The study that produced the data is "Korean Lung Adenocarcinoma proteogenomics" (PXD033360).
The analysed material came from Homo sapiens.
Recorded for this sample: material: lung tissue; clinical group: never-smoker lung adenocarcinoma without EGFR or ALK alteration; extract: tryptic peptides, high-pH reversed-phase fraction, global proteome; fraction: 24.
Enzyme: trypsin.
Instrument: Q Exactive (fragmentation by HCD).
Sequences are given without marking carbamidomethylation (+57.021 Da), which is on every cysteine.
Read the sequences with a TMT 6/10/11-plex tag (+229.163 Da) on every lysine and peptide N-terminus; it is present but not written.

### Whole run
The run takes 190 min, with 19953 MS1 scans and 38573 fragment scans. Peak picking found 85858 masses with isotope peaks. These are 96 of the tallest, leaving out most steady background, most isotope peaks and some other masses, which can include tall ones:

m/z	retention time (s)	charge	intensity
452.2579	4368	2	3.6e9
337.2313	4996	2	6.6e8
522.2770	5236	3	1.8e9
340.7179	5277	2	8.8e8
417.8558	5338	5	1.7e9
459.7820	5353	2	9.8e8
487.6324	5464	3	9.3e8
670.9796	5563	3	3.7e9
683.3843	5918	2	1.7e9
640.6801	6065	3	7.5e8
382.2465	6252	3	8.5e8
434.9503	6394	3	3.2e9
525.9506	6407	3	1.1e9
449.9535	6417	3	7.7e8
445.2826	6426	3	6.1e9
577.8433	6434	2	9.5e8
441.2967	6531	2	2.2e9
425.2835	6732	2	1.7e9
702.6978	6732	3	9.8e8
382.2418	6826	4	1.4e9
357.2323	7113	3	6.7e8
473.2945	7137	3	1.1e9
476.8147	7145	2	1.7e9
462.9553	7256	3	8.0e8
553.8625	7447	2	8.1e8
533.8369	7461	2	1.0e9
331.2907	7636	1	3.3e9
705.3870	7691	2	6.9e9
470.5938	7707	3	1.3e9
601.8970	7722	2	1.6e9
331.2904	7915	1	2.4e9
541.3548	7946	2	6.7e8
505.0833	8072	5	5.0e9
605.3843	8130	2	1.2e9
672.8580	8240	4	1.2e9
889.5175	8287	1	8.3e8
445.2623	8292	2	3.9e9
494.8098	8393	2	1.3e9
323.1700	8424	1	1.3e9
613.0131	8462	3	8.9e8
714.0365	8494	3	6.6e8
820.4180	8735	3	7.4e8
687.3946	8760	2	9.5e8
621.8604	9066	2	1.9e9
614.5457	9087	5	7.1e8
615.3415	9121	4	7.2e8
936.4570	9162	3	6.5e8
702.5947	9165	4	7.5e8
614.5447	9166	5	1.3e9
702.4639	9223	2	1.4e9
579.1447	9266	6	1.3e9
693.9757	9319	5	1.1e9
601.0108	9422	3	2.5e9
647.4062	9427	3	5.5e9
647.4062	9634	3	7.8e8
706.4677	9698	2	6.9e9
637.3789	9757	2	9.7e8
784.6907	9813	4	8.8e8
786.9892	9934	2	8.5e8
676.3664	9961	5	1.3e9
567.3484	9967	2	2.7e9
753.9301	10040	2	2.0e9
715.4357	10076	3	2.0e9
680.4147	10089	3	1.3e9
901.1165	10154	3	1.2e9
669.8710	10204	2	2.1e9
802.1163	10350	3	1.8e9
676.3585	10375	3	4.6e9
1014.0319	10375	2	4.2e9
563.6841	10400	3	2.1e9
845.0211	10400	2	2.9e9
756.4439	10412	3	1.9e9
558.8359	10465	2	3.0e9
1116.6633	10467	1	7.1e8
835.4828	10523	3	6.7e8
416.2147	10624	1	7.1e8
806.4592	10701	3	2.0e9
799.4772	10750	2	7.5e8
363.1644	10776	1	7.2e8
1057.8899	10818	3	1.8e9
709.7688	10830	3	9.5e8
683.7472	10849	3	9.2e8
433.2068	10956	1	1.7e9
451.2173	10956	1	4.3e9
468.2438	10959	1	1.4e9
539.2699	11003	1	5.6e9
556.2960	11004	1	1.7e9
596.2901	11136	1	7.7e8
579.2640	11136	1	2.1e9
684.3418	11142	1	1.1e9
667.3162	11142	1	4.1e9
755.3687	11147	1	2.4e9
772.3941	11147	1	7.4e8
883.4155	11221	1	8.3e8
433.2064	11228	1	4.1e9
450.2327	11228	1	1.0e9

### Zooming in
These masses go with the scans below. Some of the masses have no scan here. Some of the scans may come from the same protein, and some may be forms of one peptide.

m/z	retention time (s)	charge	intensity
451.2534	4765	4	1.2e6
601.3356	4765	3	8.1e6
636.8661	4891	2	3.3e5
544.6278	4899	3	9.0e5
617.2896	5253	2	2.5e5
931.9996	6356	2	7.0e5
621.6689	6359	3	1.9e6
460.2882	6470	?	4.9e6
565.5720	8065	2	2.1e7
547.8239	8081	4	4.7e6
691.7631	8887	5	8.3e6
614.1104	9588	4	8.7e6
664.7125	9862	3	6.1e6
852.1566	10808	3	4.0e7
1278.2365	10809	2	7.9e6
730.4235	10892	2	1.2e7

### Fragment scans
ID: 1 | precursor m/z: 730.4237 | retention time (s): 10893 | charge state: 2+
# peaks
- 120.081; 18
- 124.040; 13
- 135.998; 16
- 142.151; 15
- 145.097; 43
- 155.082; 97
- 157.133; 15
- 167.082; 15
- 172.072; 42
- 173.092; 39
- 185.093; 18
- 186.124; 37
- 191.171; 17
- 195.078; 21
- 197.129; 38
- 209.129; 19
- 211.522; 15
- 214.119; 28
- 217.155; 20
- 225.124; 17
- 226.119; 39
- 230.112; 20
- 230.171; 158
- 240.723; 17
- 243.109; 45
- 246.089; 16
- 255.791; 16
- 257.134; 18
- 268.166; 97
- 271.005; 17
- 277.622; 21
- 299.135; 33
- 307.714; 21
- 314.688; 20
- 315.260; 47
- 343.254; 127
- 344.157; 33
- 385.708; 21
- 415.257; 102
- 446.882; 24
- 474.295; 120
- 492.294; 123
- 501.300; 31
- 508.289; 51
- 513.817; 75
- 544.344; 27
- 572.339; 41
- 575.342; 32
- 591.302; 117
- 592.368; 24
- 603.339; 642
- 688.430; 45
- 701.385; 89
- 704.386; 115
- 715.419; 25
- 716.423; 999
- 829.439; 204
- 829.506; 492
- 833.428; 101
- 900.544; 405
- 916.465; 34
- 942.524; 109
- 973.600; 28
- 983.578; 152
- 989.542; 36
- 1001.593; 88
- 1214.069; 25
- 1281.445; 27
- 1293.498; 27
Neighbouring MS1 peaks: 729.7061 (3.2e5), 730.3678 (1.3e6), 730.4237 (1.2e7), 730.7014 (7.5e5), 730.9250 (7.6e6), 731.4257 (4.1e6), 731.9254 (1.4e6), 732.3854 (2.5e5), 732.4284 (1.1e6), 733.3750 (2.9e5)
Peak assignments:
m/z 217.155: y2 +VV
m/z 343.254: b1 +I
m/z 474.295: b2 +M
m/z 603.339: b3 +E
m/z 716.423: b4 +I
m/z 829.506: b5 +L
m/z 900.544: b6 +A
m/z 1001.593: b7 +T
m/z 983.578: b7-H2O
m/z 315.260: a1
m/z 575.342: a3
m/z 688.430: a4
m/z 973.600: a7
m/z 145.097: internal AT-CO
m/z 155.082: internal AT-H2O
m/z 172.072: internal GN
m/z 173.092: internal AT
m/z 186.124: internal NV-CO
m/z 214.119: internal NV
m/z 230.112: internal TAG
m/z 243.109: internal AGN
m/z 344.157: internal TAGN
m/z 230.171: whole tag
Call: IMEILATAGNVV, 99%

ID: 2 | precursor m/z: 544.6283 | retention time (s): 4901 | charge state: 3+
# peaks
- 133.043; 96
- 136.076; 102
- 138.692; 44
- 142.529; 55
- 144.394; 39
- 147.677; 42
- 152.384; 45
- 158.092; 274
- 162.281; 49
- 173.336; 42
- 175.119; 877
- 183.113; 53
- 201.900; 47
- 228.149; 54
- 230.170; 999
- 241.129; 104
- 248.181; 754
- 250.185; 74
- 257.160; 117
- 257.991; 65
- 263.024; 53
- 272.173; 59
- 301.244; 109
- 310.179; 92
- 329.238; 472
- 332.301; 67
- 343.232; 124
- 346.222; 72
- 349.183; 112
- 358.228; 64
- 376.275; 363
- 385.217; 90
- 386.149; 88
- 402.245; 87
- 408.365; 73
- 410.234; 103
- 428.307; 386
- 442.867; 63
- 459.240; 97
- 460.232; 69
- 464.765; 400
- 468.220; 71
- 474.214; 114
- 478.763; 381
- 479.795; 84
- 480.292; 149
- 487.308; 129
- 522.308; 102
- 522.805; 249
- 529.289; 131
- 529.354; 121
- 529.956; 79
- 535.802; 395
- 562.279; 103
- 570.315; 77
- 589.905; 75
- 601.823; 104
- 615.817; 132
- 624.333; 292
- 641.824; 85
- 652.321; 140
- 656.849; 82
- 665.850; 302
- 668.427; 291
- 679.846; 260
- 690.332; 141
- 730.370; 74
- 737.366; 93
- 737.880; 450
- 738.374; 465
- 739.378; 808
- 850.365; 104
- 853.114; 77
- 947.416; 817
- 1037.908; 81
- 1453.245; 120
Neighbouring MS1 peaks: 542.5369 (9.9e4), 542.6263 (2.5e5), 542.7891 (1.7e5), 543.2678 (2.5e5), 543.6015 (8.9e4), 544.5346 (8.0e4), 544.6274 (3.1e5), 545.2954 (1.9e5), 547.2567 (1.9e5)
Peak assignments:
m/z 175.119: y1 +R
m/z 402.245: y3 +QV
m/z 562.279: y4 +C
m/z 690.332: y5 +Q
m/z 850.365: y6 +C
m/z 947.416: y7 +P
m/z 474.214: y7²⁺
m/z 652.321: y10²⁺ +VTR
m/z 329.238: b1 +V
m/z 428.307: b2 +V
m/z 529.354: b3 +T
m/z 343.232: b4²⁺ +R
m/z 535.802: b7²⁺ +PCQ
m/z 615.817: b8²⁺ +C
m/z 679.846: b9²⁺ +Q
m/z 158.092: y1-NH3
m/z 257.160: y2-NH3
m/z 385.217: y3-NH3
m/z 668.427: b4-NH3
m/z 301.244: a1
m/z 386.149: internal PCQ
m/z 133.043: immonium C(cam)
m/z 230.170: whole tag
Call: VVTRPCQCQVR, 99%

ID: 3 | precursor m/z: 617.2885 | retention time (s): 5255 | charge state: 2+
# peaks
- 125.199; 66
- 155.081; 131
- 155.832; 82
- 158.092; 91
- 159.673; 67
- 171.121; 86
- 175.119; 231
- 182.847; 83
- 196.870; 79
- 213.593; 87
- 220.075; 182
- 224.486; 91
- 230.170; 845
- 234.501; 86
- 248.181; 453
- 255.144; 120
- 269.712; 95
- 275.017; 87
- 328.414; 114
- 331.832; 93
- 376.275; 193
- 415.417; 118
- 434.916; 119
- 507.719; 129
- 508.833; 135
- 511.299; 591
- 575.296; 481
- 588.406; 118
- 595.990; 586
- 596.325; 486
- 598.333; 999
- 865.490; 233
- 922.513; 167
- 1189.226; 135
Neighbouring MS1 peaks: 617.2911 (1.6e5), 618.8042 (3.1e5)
Peak assignments: nothing assigned
Call: no peptide assigned

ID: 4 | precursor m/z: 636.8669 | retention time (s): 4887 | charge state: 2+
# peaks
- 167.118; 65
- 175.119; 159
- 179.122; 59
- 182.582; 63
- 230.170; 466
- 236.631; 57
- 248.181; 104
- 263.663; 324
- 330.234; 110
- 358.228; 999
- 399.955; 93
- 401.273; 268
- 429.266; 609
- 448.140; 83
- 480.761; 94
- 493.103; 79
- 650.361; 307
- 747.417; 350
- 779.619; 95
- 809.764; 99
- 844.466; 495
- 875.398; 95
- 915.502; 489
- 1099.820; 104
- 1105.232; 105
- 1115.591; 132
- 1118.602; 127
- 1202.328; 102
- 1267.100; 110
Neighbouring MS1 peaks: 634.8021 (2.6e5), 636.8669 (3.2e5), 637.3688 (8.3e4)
Peak assignments:
m/z 175.119: y1 +R
m/z 650.361: y6
m/z 747.417: y7 +P
m/z 844.466: y8 +P
m/z 915.502: y9 +A
m/z 358.228: b1 +Q
m/z 429.266: b2 +A
m/z 330.234: a1
m/z 401.273: a2
m/z 230.170: whole tag
Call: QAPPPPPPSR, 99%

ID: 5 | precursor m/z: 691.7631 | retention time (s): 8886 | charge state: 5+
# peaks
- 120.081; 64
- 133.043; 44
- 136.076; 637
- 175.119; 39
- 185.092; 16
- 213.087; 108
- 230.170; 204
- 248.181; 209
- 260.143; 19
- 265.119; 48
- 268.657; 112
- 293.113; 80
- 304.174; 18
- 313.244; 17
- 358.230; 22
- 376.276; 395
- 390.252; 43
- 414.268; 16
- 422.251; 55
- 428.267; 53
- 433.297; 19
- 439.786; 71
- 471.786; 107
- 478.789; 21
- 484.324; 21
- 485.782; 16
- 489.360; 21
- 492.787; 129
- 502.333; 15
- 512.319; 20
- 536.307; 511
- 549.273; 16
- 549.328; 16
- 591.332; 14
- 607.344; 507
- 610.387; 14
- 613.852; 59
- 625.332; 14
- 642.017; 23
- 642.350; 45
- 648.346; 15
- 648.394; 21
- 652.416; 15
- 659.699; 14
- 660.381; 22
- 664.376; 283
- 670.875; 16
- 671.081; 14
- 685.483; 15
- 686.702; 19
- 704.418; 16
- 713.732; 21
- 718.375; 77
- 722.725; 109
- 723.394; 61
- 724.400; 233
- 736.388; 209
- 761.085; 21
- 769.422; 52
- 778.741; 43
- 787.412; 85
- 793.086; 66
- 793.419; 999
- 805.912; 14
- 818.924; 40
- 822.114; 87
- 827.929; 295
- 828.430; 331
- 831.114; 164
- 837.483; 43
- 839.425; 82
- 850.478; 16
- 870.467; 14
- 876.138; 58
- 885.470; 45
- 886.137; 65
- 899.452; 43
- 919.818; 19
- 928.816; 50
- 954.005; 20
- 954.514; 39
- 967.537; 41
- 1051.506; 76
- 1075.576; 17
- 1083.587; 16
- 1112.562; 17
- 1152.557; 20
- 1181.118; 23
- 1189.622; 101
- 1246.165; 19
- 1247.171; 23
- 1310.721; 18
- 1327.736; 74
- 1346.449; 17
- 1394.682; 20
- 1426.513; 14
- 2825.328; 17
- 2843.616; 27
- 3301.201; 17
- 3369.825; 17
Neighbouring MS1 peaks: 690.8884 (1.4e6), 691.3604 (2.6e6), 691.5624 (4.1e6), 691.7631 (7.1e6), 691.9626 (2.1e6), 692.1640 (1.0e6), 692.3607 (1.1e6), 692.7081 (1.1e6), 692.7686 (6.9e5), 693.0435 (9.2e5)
Peak assignments:
m/z 376.276: y1 +K
m/z 536.307: y2 +C
m/z 268.657: y2²⁺
m/z 607.344: y3 +A
m/z 304.174: y3²⁺
m/z 736.388: y4 +E
m/z 899.452: y5 +Y
m/z 358.230: b1 +Q
m/z 428.267: b5²⁺
m/z 492.787: b6²⁺ +E
m/z 549.328: b7²⁺ +L
m/z 613.852: b8²⁺ +E
m/z 260.143: y2-NH3²⁺
m/z 718.375: y4-H2O
m/z 610.387: b3-NH3
m/z 967.537: b6-NH3
m/z 185.092: internal PD-CO
m/z 213.087: internal PD
m/z 265.119: internal YE-CO
m/z 293.113: internal YE
m/z 512.319: internal IRLE
m/z 133.043: immonium C(cam)
m/z 136.076: immonium Y
m/z 230.170: whole tag
Call: QLRVEELEM[Oxidation]TEDIRLEPDLYEACK via the M+1 peak, 60%; alternatively QLRVEELETM[Oxidation]EDIRLEPDLYEACK via the M+1 peak, 15%; alternatively QLRVEELEMTEDIRLEP[Oxidation]DLYEACK via the M+1 peak, 10%

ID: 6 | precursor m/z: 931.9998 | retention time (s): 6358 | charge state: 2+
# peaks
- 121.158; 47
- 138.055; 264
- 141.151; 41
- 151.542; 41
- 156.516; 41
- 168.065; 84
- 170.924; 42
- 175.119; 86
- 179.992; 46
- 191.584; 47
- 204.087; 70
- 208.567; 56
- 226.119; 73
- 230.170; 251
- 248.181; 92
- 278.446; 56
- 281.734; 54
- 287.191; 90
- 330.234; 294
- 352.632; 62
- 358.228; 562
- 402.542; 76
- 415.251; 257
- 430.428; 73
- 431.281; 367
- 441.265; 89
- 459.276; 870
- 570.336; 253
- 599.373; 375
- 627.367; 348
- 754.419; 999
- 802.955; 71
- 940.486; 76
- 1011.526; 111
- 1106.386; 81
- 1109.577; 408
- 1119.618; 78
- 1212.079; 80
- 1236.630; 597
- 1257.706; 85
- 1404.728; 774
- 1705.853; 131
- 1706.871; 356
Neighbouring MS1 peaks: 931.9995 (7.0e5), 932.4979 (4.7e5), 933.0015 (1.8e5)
Peak assignments:
m/z 175.119: y1 +R
m/z 570.336: y6
m/z 754.419: y8 +PS
m/z 940.486: y10 +GE
m/z 1011.526: y11 +A
m/z 1236.630: y13 +PQ
m/z 1404.728: y15 +PA
m/z 287.191: b1 +G
m/z 358.228: b2 +A
m/z 459.276: b3 +T
m/z 627.367: b5 +PA
m/z 1109.577: b10
m/z 441.265: b3-H2O
m/z 330.234: a2
m/z 431.281: a3
m/z 599.373: a5
m/z 226.119: internal PQ
m/z 230.170: whole tag
Call: GATPAPQAGEPSPGLGAR, 99%

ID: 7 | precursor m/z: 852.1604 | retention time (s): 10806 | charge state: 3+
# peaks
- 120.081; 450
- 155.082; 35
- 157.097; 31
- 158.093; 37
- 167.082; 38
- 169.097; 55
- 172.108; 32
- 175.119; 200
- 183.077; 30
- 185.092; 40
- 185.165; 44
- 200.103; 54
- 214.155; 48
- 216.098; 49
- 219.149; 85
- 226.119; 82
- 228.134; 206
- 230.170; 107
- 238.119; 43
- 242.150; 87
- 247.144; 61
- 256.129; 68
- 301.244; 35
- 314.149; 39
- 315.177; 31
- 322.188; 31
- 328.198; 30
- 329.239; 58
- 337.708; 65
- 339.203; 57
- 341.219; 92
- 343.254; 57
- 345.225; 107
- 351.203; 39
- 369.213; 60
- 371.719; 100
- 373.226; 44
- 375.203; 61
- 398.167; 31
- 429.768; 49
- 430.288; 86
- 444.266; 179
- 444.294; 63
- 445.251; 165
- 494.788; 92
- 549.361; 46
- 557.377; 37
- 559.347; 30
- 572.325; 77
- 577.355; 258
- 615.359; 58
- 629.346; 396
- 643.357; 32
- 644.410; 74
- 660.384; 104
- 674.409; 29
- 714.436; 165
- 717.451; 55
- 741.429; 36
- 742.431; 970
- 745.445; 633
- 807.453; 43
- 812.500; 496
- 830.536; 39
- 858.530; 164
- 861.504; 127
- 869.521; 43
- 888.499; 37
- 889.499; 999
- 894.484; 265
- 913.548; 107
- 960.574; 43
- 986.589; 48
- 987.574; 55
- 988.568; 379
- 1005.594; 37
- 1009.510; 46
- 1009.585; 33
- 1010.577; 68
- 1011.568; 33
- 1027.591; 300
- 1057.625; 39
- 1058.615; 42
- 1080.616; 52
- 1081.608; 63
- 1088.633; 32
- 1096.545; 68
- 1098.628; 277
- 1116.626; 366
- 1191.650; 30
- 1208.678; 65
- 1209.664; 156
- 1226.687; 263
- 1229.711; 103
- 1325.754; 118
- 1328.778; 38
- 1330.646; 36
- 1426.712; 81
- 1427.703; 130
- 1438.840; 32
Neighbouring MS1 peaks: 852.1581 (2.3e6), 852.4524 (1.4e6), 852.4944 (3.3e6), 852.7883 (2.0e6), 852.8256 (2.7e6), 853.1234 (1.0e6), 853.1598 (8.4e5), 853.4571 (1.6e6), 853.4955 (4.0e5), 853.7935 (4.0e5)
Peak assignments:
m/z 175.119: y1 +R
m/z 345.225: y3 +GL
m/z 444.294: y4 +V
m/z 557.377: y5 +L
m/z 644.410: y6 +S
m/z 812.500: y8 +PA
m/z 913.548: y9 +T
m/z 1027.591: y10 +N
m/z 1098.628: y11 +A
m/z 1226.687: y12 +Q
m/z 1325.754: y13 +V
m/z 1438.840: y14 +L
m/z 329.239: b1 +V
m/z 444.266: b2 +D
m/z 572.325: b3 +Q
m/z 629.346: b4 +G
m/z 742.431: b5 +L
m/z 889.499: b6 +F
m/z 988.568: b7 +V
m/z 1116.626: b8 +Q
m/z 1229.711: b9 +L
m/z 1328.778: b10 +V
m/z 158.093: y1-NH3
m/z 328.198: y3-NH3
m/z 1009.585: y10-H2O
m/z 1080.616: y11-H2O
m/z 1081.608: y11-NH3
m/z 1208.678: y12-H2O
m/z 1209.664: y12-NH3
m/z 301.244: a1
m/z 714.436: a5
m/z 861.504: a6
m/z 960.574: a7
m/z 1088.633: a8
m/z 157.097: internal VG
m/z 169.097: internal PA
m/z 172.108: internal QA-CO
m/z 200.103: internal QA
m/z 214.155: internal QL-CO
m/z 216.098: internal NT
m/z 219.149: internal FV-CO
m/z 228.134: internal VQ
m/z 238.119: internal PAS-H2O
m/z 242.150: internal QL
m/z 247.144: internal FV
m/z 256.129: internal PAS
m/z 314.149: internal QAN
m/z 341.219: internal VQL
m/z 369.213: internal PASL
m/z 375.203: internal FVQ
m/z 120.081: immonium F
m/z 230.170: whole tag
Call: VDQGLFVQLVQANTPASLVGLR, 99%

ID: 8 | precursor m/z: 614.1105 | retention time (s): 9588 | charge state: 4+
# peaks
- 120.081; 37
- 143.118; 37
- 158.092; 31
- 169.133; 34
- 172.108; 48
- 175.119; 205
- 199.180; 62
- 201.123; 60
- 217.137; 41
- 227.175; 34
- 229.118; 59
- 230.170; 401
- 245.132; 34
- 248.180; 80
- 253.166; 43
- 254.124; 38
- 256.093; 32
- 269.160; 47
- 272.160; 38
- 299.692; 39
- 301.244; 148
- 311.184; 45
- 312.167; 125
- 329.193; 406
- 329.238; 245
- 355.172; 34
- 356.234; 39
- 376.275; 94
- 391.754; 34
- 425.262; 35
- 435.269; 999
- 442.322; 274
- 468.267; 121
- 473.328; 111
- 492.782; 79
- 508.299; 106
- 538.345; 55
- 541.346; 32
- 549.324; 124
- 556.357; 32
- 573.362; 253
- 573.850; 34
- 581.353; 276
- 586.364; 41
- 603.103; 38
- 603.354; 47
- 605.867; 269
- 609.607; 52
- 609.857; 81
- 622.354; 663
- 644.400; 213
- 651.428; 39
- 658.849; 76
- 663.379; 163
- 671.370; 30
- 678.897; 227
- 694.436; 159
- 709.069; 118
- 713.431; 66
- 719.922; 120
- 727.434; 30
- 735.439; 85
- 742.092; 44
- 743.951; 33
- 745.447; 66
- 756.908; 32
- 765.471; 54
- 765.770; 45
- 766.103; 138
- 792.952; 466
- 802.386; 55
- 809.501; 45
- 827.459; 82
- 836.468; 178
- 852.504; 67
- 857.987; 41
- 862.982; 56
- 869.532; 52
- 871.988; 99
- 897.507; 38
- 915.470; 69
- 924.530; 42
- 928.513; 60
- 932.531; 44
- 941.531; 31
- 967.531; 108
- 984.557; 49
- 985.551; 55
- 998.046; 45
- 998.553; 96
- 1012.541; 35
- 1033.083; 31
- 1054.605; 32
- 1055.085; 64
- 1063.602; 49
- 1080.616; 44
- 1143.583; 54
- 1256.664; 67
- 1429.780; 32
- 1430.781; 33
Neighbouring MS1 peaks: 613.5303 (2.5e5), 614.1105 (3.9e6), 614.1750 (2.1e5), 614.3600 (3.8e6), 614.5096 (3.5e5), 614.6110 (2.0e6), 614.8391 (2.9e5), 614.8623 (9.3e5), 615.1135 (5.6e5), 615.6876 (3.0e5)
Peak assignments:
m/z 175.119: y1 +R
m/z 329.193: y3 +PG
m/z 299.692: y5²⁺ +LR
m/z 356.234: y6²⁺ +L
m/z 391.754: y7²⁺ +A
m/z 869.532: y8 +S
m/z 435.269: y8²⁺
m/z 984.557: y9 +D
m/z 492.782: y9²⁺
m/z 549.324: y10²⁺ +L
m/z 605.867: y11²⁺ +I
m/z 663.379: y12²⁺ +D
m/z 719.922: y13²⁺ +I
m/z 671.370: y18³⁺
m/z 709.069: y19³⁺ +I
m/z 329.238: b1 +V
m/z 442.322: b2 +I
m/z 573.362: b3 +M
m/z 644.400: b4 +A
m/z 745.447: b5 +T
m/z 508.299: b7²⁺ +NR
m/z 622.354: b9²⁺ +ID
m/z 678.897: b10²⁺ +I
m/z 735.439: b11²⁺ +L
m/z 792.952: b12²⁺ +D
m/z 836.468: b13²⁺ +S
m/z 871.988: b14²⁺ +A
m/z 158.092: y1-NH3
m/z 311.184: y3-H2O
m/z 312.167: y3-NH3
m/z 468.267: y4-NH3
m/z 581.353: y5-NH3
m/z 694.436: y6-NH3
m/z 765.471: y7-NH3
m/z 852.504: y8-NH3
m/z 967.531: y9-NH3
m/z 1080.616: y10-NH3
m/z 932.531: y17-NH3²⁺
m/z 998.046: y18-NH3²⁺
m/z 727.434: b5-H2O
m/z 827.459: b13-H2O²⁺
m/z 862.982: b14-H2O²⁺
m/z 1054.605: b17-NH3²⁺
m/z 301.244: a1
m/z 609.607: prec-H2O⁴⁺
m/z 609.857: prec-NH3⁴⁺
m/z 199.180: internal IL-CO
m/z 201.123: internal ID-CO
m/z 217.137: internal IM-CO
m/z 227.175: internal IL
m/z 229.118: internal ID
m/z 245.132: internal IM
m/z 272.160: internal SAL
m/z 230.170: whole tag
m/z 998.553: y18-NH3²⁺+i
Call: VIMATNRIDILDSALLRPGR, 99%

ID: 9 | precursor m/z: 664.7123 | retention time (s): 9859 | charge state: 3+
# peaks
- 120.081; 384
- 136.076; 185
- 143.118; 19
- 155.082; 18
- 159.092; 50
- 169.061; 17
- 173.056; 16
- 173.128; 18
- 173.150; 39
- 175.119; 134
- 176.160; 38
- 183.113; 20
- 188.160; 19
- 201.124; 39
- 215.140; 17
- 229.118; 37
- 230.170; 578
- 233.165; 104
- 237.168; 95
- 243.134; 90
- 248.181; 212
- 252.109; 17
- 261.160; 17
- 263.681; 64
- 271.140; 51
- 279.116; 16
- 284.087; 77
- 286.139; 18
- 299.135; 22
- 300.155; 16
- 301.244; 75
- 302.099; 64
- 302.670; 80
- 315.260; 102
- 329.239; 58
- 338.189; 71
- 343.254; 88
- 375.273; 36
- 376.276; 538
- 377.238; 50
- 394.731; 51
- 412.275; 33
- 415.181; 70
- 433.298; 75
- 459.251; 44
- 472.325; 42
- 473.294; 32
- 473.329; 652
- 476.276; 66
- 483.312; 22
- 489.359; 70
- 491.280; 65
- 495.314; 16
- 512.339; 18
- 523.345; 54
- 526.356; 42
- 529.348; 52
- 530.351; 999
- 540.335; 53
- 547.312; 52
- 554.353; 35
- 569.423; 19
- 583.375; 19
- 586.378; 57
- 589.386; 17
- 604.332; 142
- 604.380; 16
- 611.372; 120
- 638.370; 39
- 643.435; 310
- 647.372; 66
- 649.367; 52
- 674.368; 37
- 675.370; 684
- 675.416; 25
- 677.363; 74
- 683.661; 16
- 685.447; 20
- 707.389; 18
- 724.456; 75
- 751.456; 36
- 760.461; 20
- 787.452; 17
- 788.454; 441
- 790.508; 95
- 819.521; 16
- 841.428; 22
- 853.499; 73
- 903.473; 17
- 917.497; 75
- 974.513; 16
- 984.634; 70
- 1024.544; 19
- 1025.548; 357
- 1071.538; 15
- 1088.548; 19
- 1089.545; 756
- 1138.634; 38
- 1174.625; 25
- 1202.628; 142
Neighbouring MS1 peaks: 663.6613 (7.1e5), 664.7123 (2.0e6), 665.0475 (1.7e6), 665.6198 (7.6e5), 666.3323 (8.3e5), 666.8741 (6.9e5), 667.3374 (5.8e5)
Peak assignments:
m/z 376.276: y1 +K
m/z 473.329: y2 +P
m/z 237.168: y2²⁺
m/z 530.351: y3 +G
m/z 643.435: y4 +I
m/z 790.508: y5 +F
m/z 329.239: b1 +V
m/z 476.276: b2 +M[Oxidation]
m/z 547.312: b3 +A
m/z 604.332: b4 +G
m/z 675.370: b5 +A
m/z 788.454: b6 +L
m/z 917.497: b7 +E
m/z 974.513: b8 +G
m/z 1089.545: b9 +D
m/z 1202.628: b10 +I
m/z 512.339: y3-H2O
m/z 412.275: b2-CH4SO
m/z 483.312: b3-CH4SO
m/z 540.335: b4-CH4SO
m/z 611.372: b5-CH4SO
m/z 724.456: b6-CH4SO
m/z 853.499: b7-CH4SO
m/z 1025.548: b9-CH4SO
m/z 1071.538: b9-H2O
m/z 1138.634: b10-CH4SO
m/z 301.244: a1
m/z 647.372: a5
m/z 760.461: a6
m/z 155.082: internal GP
m/z 173.056: internal GD
m/z 201.124: internal DI-CO
m/z 215.140: internal LE-CO
m/z 229.118: internal DI
m/z 233.165: internal IF-CO
m/z 243.134: internal LE
m/z 261.160: internal IF
m/z 284.087: internal EGD-H2O
m/z 286.139: internal GDI
m/z 300.155: internal LEG
m/z 302.099: internal EGD
m/z 415.181: internal LEGD
m/z 120.081: immonium F
m/z 230.170: whole tag
Call: VM[Oxidation]AGALEGDIFIGPK, 65%; alternatively VM[Oxidation]AGALEGDLFIGPK, 30%
Leucine and isoleucine cannot be told apart here.

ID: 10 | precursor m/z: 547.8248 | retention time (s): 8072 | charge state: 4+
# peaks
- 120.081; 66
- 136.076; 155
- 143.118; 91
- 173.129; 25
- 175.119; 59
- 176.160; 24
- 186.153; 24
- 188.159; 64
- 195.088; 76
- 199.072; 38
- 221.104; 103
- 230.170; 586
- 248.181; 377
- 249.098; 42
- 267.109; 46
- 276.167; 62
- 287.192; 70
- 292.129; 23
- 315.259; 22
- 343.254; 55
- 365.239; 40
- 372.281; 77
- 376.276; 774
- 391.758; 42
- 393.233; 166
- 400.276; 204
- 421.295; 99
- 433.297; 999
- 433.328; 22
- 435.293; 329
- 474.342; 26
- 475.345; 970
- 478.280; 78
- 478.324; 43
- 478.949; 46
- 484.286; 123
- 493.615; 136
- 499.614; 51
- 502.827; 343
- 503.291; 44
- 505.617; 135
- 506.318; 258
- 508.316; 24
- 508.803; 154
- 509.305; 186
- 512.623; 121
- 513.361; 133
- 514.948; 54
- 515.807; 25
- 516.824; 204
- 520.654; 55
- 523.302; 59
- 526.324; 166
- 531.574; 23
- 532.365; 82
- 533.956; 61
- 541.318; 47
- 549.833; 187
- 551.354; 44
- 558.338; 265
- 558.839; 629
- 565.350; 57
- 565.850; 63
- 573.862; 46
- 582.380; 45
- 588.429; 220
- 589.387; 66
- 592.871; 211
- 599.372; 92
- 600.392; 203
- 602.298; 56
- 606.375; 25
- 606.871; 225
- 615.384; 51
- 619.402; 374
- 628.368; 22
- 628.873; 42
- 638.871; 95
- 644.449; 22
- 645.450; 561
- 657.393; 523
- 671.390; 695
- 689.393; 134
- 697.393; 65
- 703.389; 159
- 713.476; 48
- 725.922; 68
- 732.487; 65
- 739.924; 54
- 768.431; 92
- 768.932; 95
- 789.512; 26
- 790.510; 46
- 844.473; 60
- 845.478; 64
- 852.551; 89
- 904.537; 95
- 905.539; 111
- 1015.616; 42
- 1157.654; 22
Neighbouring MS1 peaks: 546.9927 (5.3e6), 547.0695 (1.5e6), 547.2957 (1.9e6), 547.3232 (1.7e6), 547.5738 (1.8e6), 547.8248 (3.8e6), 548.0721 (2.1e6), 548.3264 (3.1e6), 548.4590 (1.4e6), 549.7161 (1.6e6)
Peak assignments:
m/z 376.276: y1 +K
m/z 475.345: y2 +V
m/z 588.429: y3 +I
m/z 645.450: y4 +G
m/z 391.758: y5²⁺ +H
m/z 287.192: b1 +G
m/z 400.276: b2 +L
m/z 513.361: b3 +L
m/z 600.392: b4 +S
m/z 713.476: b5 +I
m/z 435.293: b6²⁺ +R
m/z 516.824: b7²⁺ +Y
m/z 565.350: b8²⁺ +P
m/z 638.871: b9²⁺ +M[Oxidation]
m/z 703.389: b10²⁺ +E
m/z 514.948: b11³⁺ +H
m/z 533.956: b12³⁺ +G
m/z 582.380: b4-H2O
m/z 852.551: b6-NH3
m/z 1015.616: b7-NH3
m/z 508.316: b7-NH3²⁺
m/z 372.281: a2
m/z 531.574: prec-CH4SO⁴⁺
m/z 136.076: immonium Y
m/z 230.170: whole tag
m/z 565.850: b8²⁺+i
Call: GLLSIRYPM[Oxidation]EHGIVK via the M+1 peak, 98%

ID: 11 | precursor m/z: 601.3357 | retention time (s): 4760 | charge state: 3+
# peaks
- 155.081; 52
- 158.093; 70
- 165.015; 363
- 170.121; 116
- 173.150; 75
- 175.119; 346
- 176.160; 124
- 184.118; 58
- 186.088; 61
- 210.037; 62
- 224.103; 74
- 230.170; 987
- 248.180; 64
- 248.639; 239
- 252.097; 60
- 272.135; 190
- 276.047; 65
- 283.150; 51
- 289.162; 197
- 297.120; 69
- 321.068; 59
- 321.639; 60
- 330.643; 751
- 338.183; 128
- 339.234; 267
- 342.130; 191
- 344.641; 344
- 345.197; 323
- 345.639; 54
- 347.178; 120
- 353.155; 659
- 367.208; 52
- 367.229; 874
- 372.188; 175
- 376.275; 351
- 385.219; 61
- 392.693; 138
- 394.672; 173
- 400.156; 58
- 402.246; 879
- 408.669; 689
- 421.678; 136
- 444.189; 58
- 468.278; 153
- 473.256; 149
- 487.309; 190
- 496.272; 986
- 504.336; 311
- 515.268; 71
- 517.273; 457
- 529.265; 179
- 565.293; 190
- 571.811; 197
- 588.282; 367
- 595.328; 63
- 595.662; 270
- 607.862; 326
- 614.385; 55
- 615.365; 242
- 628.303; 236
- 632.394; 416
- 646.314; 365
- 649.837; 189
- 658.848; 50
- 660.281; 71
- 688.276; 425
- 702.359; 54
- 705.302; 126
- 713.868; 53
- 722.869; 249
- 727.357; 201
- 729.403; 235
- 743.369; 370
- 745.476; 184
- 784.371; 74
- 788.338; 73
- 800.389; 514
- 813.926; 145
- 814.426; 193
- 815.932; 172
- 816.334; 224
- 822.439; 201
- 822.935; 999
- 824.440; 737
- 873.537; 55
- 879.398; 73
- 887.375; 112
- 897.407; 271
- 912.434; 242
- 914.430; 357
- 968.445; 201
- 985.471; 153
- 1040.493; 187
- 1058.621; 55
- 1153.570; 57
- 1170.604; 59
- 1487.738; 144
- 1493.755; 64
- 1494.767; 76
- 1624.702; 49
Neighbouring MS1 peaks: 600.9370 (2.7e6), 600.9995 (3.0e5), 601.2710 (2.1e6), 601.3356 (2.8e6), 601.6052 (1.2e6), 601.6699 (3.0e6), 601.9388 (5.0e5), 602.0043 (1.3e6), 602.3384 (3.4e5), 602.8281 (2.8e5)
Peak assignments:
m/z 376.275: y1 +K
m/z 504.336: y2 +Q
m/z 632.394: y3 +Q
m/z 745.476: y4 +L
m/z 873.537: y5 +Q
m/z 1058.621: y7 +GQ
m/z 607.862: y8²⁺ +R
m/z 729.403: y10²⁺ +QD
m/z 345.197: b1 +D
m/z 473.256: b2 +Q
m/z 588.282: b3 +D
m/z 529.265: b7²⁺
m/z 1170.604: b8 +L
m/z 649.837: b9²⁺ +Q
m/z 713.868: b10²⁺ +Q
m/z 487.309: y2-NH3
m/z 614.385: y3-H2O
m/z 615.365: y3-NH3
m/z 727.357: b4-NH3
m/z 784.371: b5-NH3
m/z 392.693: b5-NH3²⁺
m/z 912.434: b6-NH3
m/z 1040.493: b7-NH3
m/z 1153.570: b8-NH3
m/z 595.328: prec-H2O³⁺
m/z 595.662: prec-NH3³⁺
m/z 230.170: whole tag
Call: DQDRGQQLQQK, 99%

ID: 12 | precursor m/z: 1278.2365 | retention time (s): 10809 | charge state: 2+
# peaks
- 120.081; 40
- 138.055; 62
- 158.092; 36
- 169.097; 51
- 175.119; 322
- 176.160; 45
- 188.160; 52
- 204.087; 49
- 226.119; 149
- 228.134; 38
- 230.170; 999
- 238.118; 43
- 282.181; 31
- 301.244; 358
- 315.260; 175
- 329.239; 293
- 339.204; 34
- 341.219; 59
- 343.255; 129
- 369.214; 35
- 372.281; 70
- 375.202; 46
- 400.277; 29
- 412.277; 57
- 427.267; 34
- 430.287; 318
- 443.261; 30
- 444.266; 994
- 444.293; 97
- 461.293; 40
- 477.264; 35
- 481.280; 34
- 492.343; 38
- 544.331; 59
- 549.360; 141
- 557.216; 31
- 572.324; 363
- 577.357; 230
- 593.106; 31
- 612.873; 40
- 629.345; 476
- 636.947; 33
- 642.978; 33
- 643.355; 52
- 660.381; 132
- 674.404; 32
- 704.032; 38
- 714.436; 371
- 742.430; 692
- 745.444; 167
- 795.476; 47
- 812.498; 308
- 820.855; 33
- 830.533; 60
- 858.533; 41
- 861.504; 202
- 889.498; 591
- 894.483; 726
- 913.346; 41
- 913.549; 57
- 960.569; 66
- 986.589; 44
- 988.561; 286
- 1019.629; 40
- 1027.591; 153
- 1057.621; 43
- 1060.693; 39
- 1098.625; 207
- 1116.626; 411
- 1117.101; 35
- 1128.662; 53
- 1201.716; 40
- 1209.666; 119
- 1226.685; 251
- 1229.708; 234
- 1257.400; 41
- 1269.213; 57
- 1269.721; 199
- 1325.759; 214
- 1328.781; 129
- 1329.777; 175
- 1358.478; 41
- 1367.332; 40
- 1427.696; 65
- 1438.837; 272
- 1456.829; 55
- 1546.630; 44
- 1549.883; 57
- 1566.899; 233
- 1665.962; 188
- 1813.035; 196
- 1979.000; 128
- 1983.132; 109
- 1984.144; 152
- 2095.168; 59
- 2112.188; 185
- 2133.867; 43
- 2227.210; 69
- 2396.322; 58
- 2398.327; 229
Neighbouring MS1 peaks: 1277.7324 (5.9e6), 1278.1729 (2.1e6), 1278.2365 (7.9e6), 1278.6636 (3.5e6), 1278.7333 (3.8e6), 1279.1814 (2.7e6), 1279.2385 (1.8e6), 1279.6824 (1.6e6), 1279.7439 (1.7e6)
Peak assignments:
m/z 175.119: y1 +R
m/z 444.293: y4 +VGL
m/z 812.498: y8
m/z 913.549: y9 +T
m/z 1027.591: y10 +N
m/z 1098.625: y11 +A
m/z 1226.685: y12 +Q
m/z 1325.759: y13 +V
m/z 1438.837: y14 +L
m/z 1566.899: y15 +Q
m/z 1665.962: y16 +V
m/z 1813.035: y17 +F
m/z 1983.132: y19 +GL
m/z 329.239: b1 +V
m/z 444.266: b2 +D
m/z 572.324: b3 +Q
m/z 629.345: b4 +G
m/z 742.430: b5 +L
m/z 889.498: b6 +F
m/z 988.561: b7 +V
m/z 1116.626: b8 +Q
m/z 1229.708: b9 +L
m/z 1328.781: b10 +V
m/z 1456.829: b11 +Q
m/z 158.092: y1-NH3
m/z 427.267: y4-NH3
m/z 795.476: y8-NH3
m/z 1209.666: y12-NH3
m/z 1549.883: y15-NH3
m/z 301.244: a1
m/z 544.331: a3
m/z 714.436: a5
m/z 861.504: a6
m/z 960.569: a7
m/z 1201.716: a9
m/z 1269.213: prec-NH3²⁺
m/z 169.097: internal PA
m/z 228.134: internal VQ
m/z 341.219: internal VQL
m/z 369.214: internal PASL
m/z 375.202: internal FVQ
m/z 120.081: immonium F
m/z 230.170: whole tag
m/z 1269.721: prec-NH3²⁺+i
m/z 1329.777: b10+i
m/z 1984.144: y19+i
Call: VDQGLFVQLVQANTPASLVGLR via the M+1 peak, 99%

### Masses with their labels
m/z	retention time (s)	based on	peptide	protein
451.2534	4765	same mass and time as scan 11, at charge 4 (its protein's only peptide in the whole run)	DQDRGQQLQQK	SCRN2 (rests on one peptide)
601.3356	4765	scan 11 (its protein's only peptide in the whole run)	DQDRGQQLQQK	SCRN2 (rests on one peptide)
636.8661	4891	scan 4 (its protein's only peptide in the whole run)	QAPPPPPPSR	WASL (rests on one peptide)
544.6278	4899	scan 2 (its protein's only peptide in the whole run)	VVTRPCQCQVR	WNT9A (rests on one peptide)
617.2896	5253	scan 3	unknown	-
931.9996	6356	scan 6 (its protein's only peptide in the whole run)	GATPAPQAGEPSPGLGAR	RTN1 (rests on one peptide)
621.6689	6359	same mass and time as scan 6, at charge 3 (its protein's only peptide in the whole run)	GATPAPQAGEPSPGLGAR	RTN1 (rests on one peptide)
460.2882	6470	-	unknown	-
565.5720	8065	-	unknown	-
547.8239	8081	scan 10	GLLSIRYPM[Oxidation]EHGIVK via the M+1 peak	ACTR1A
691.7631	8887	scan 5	QLRVEELEM[Oxidation]TEDIRLEPDLYEACK via the M+1 peak (uncertain)	GLG1, if the peptide is right
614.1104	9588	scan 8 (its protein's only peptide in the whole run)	VIMATNRIDILDSALLRPGR	PSMC5 (rests on one peptide)
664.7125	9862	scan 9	VM[Oxidation]AGALEGDIFIGPK (I or L uncertain)	ACTR1A (or a close relative)
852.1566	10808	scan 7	VDQGLFVQLVQANTPASLVGLR	SDCBP2
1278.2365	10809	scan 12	VDQGLFVQLVQANTPASLVGLR via the M+1 peak	SDCBP2
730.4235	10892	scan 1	IMEILATAGNVV	SDCBP2

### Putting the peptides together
- Scans 1, 7 and 12: 2 peptides of Syntenin-2 (SDCBP2, Q9H190). These scans cover residues 126-147 and 248-259 of its 292 residues.
- Scans 9 and 10: 2 peptides of Alpha-centractin (ACTR1A, P61163). These scans cover residues 47-61 and 67-81 of its 376 residues. 1 of the peptides could also come from a close relative.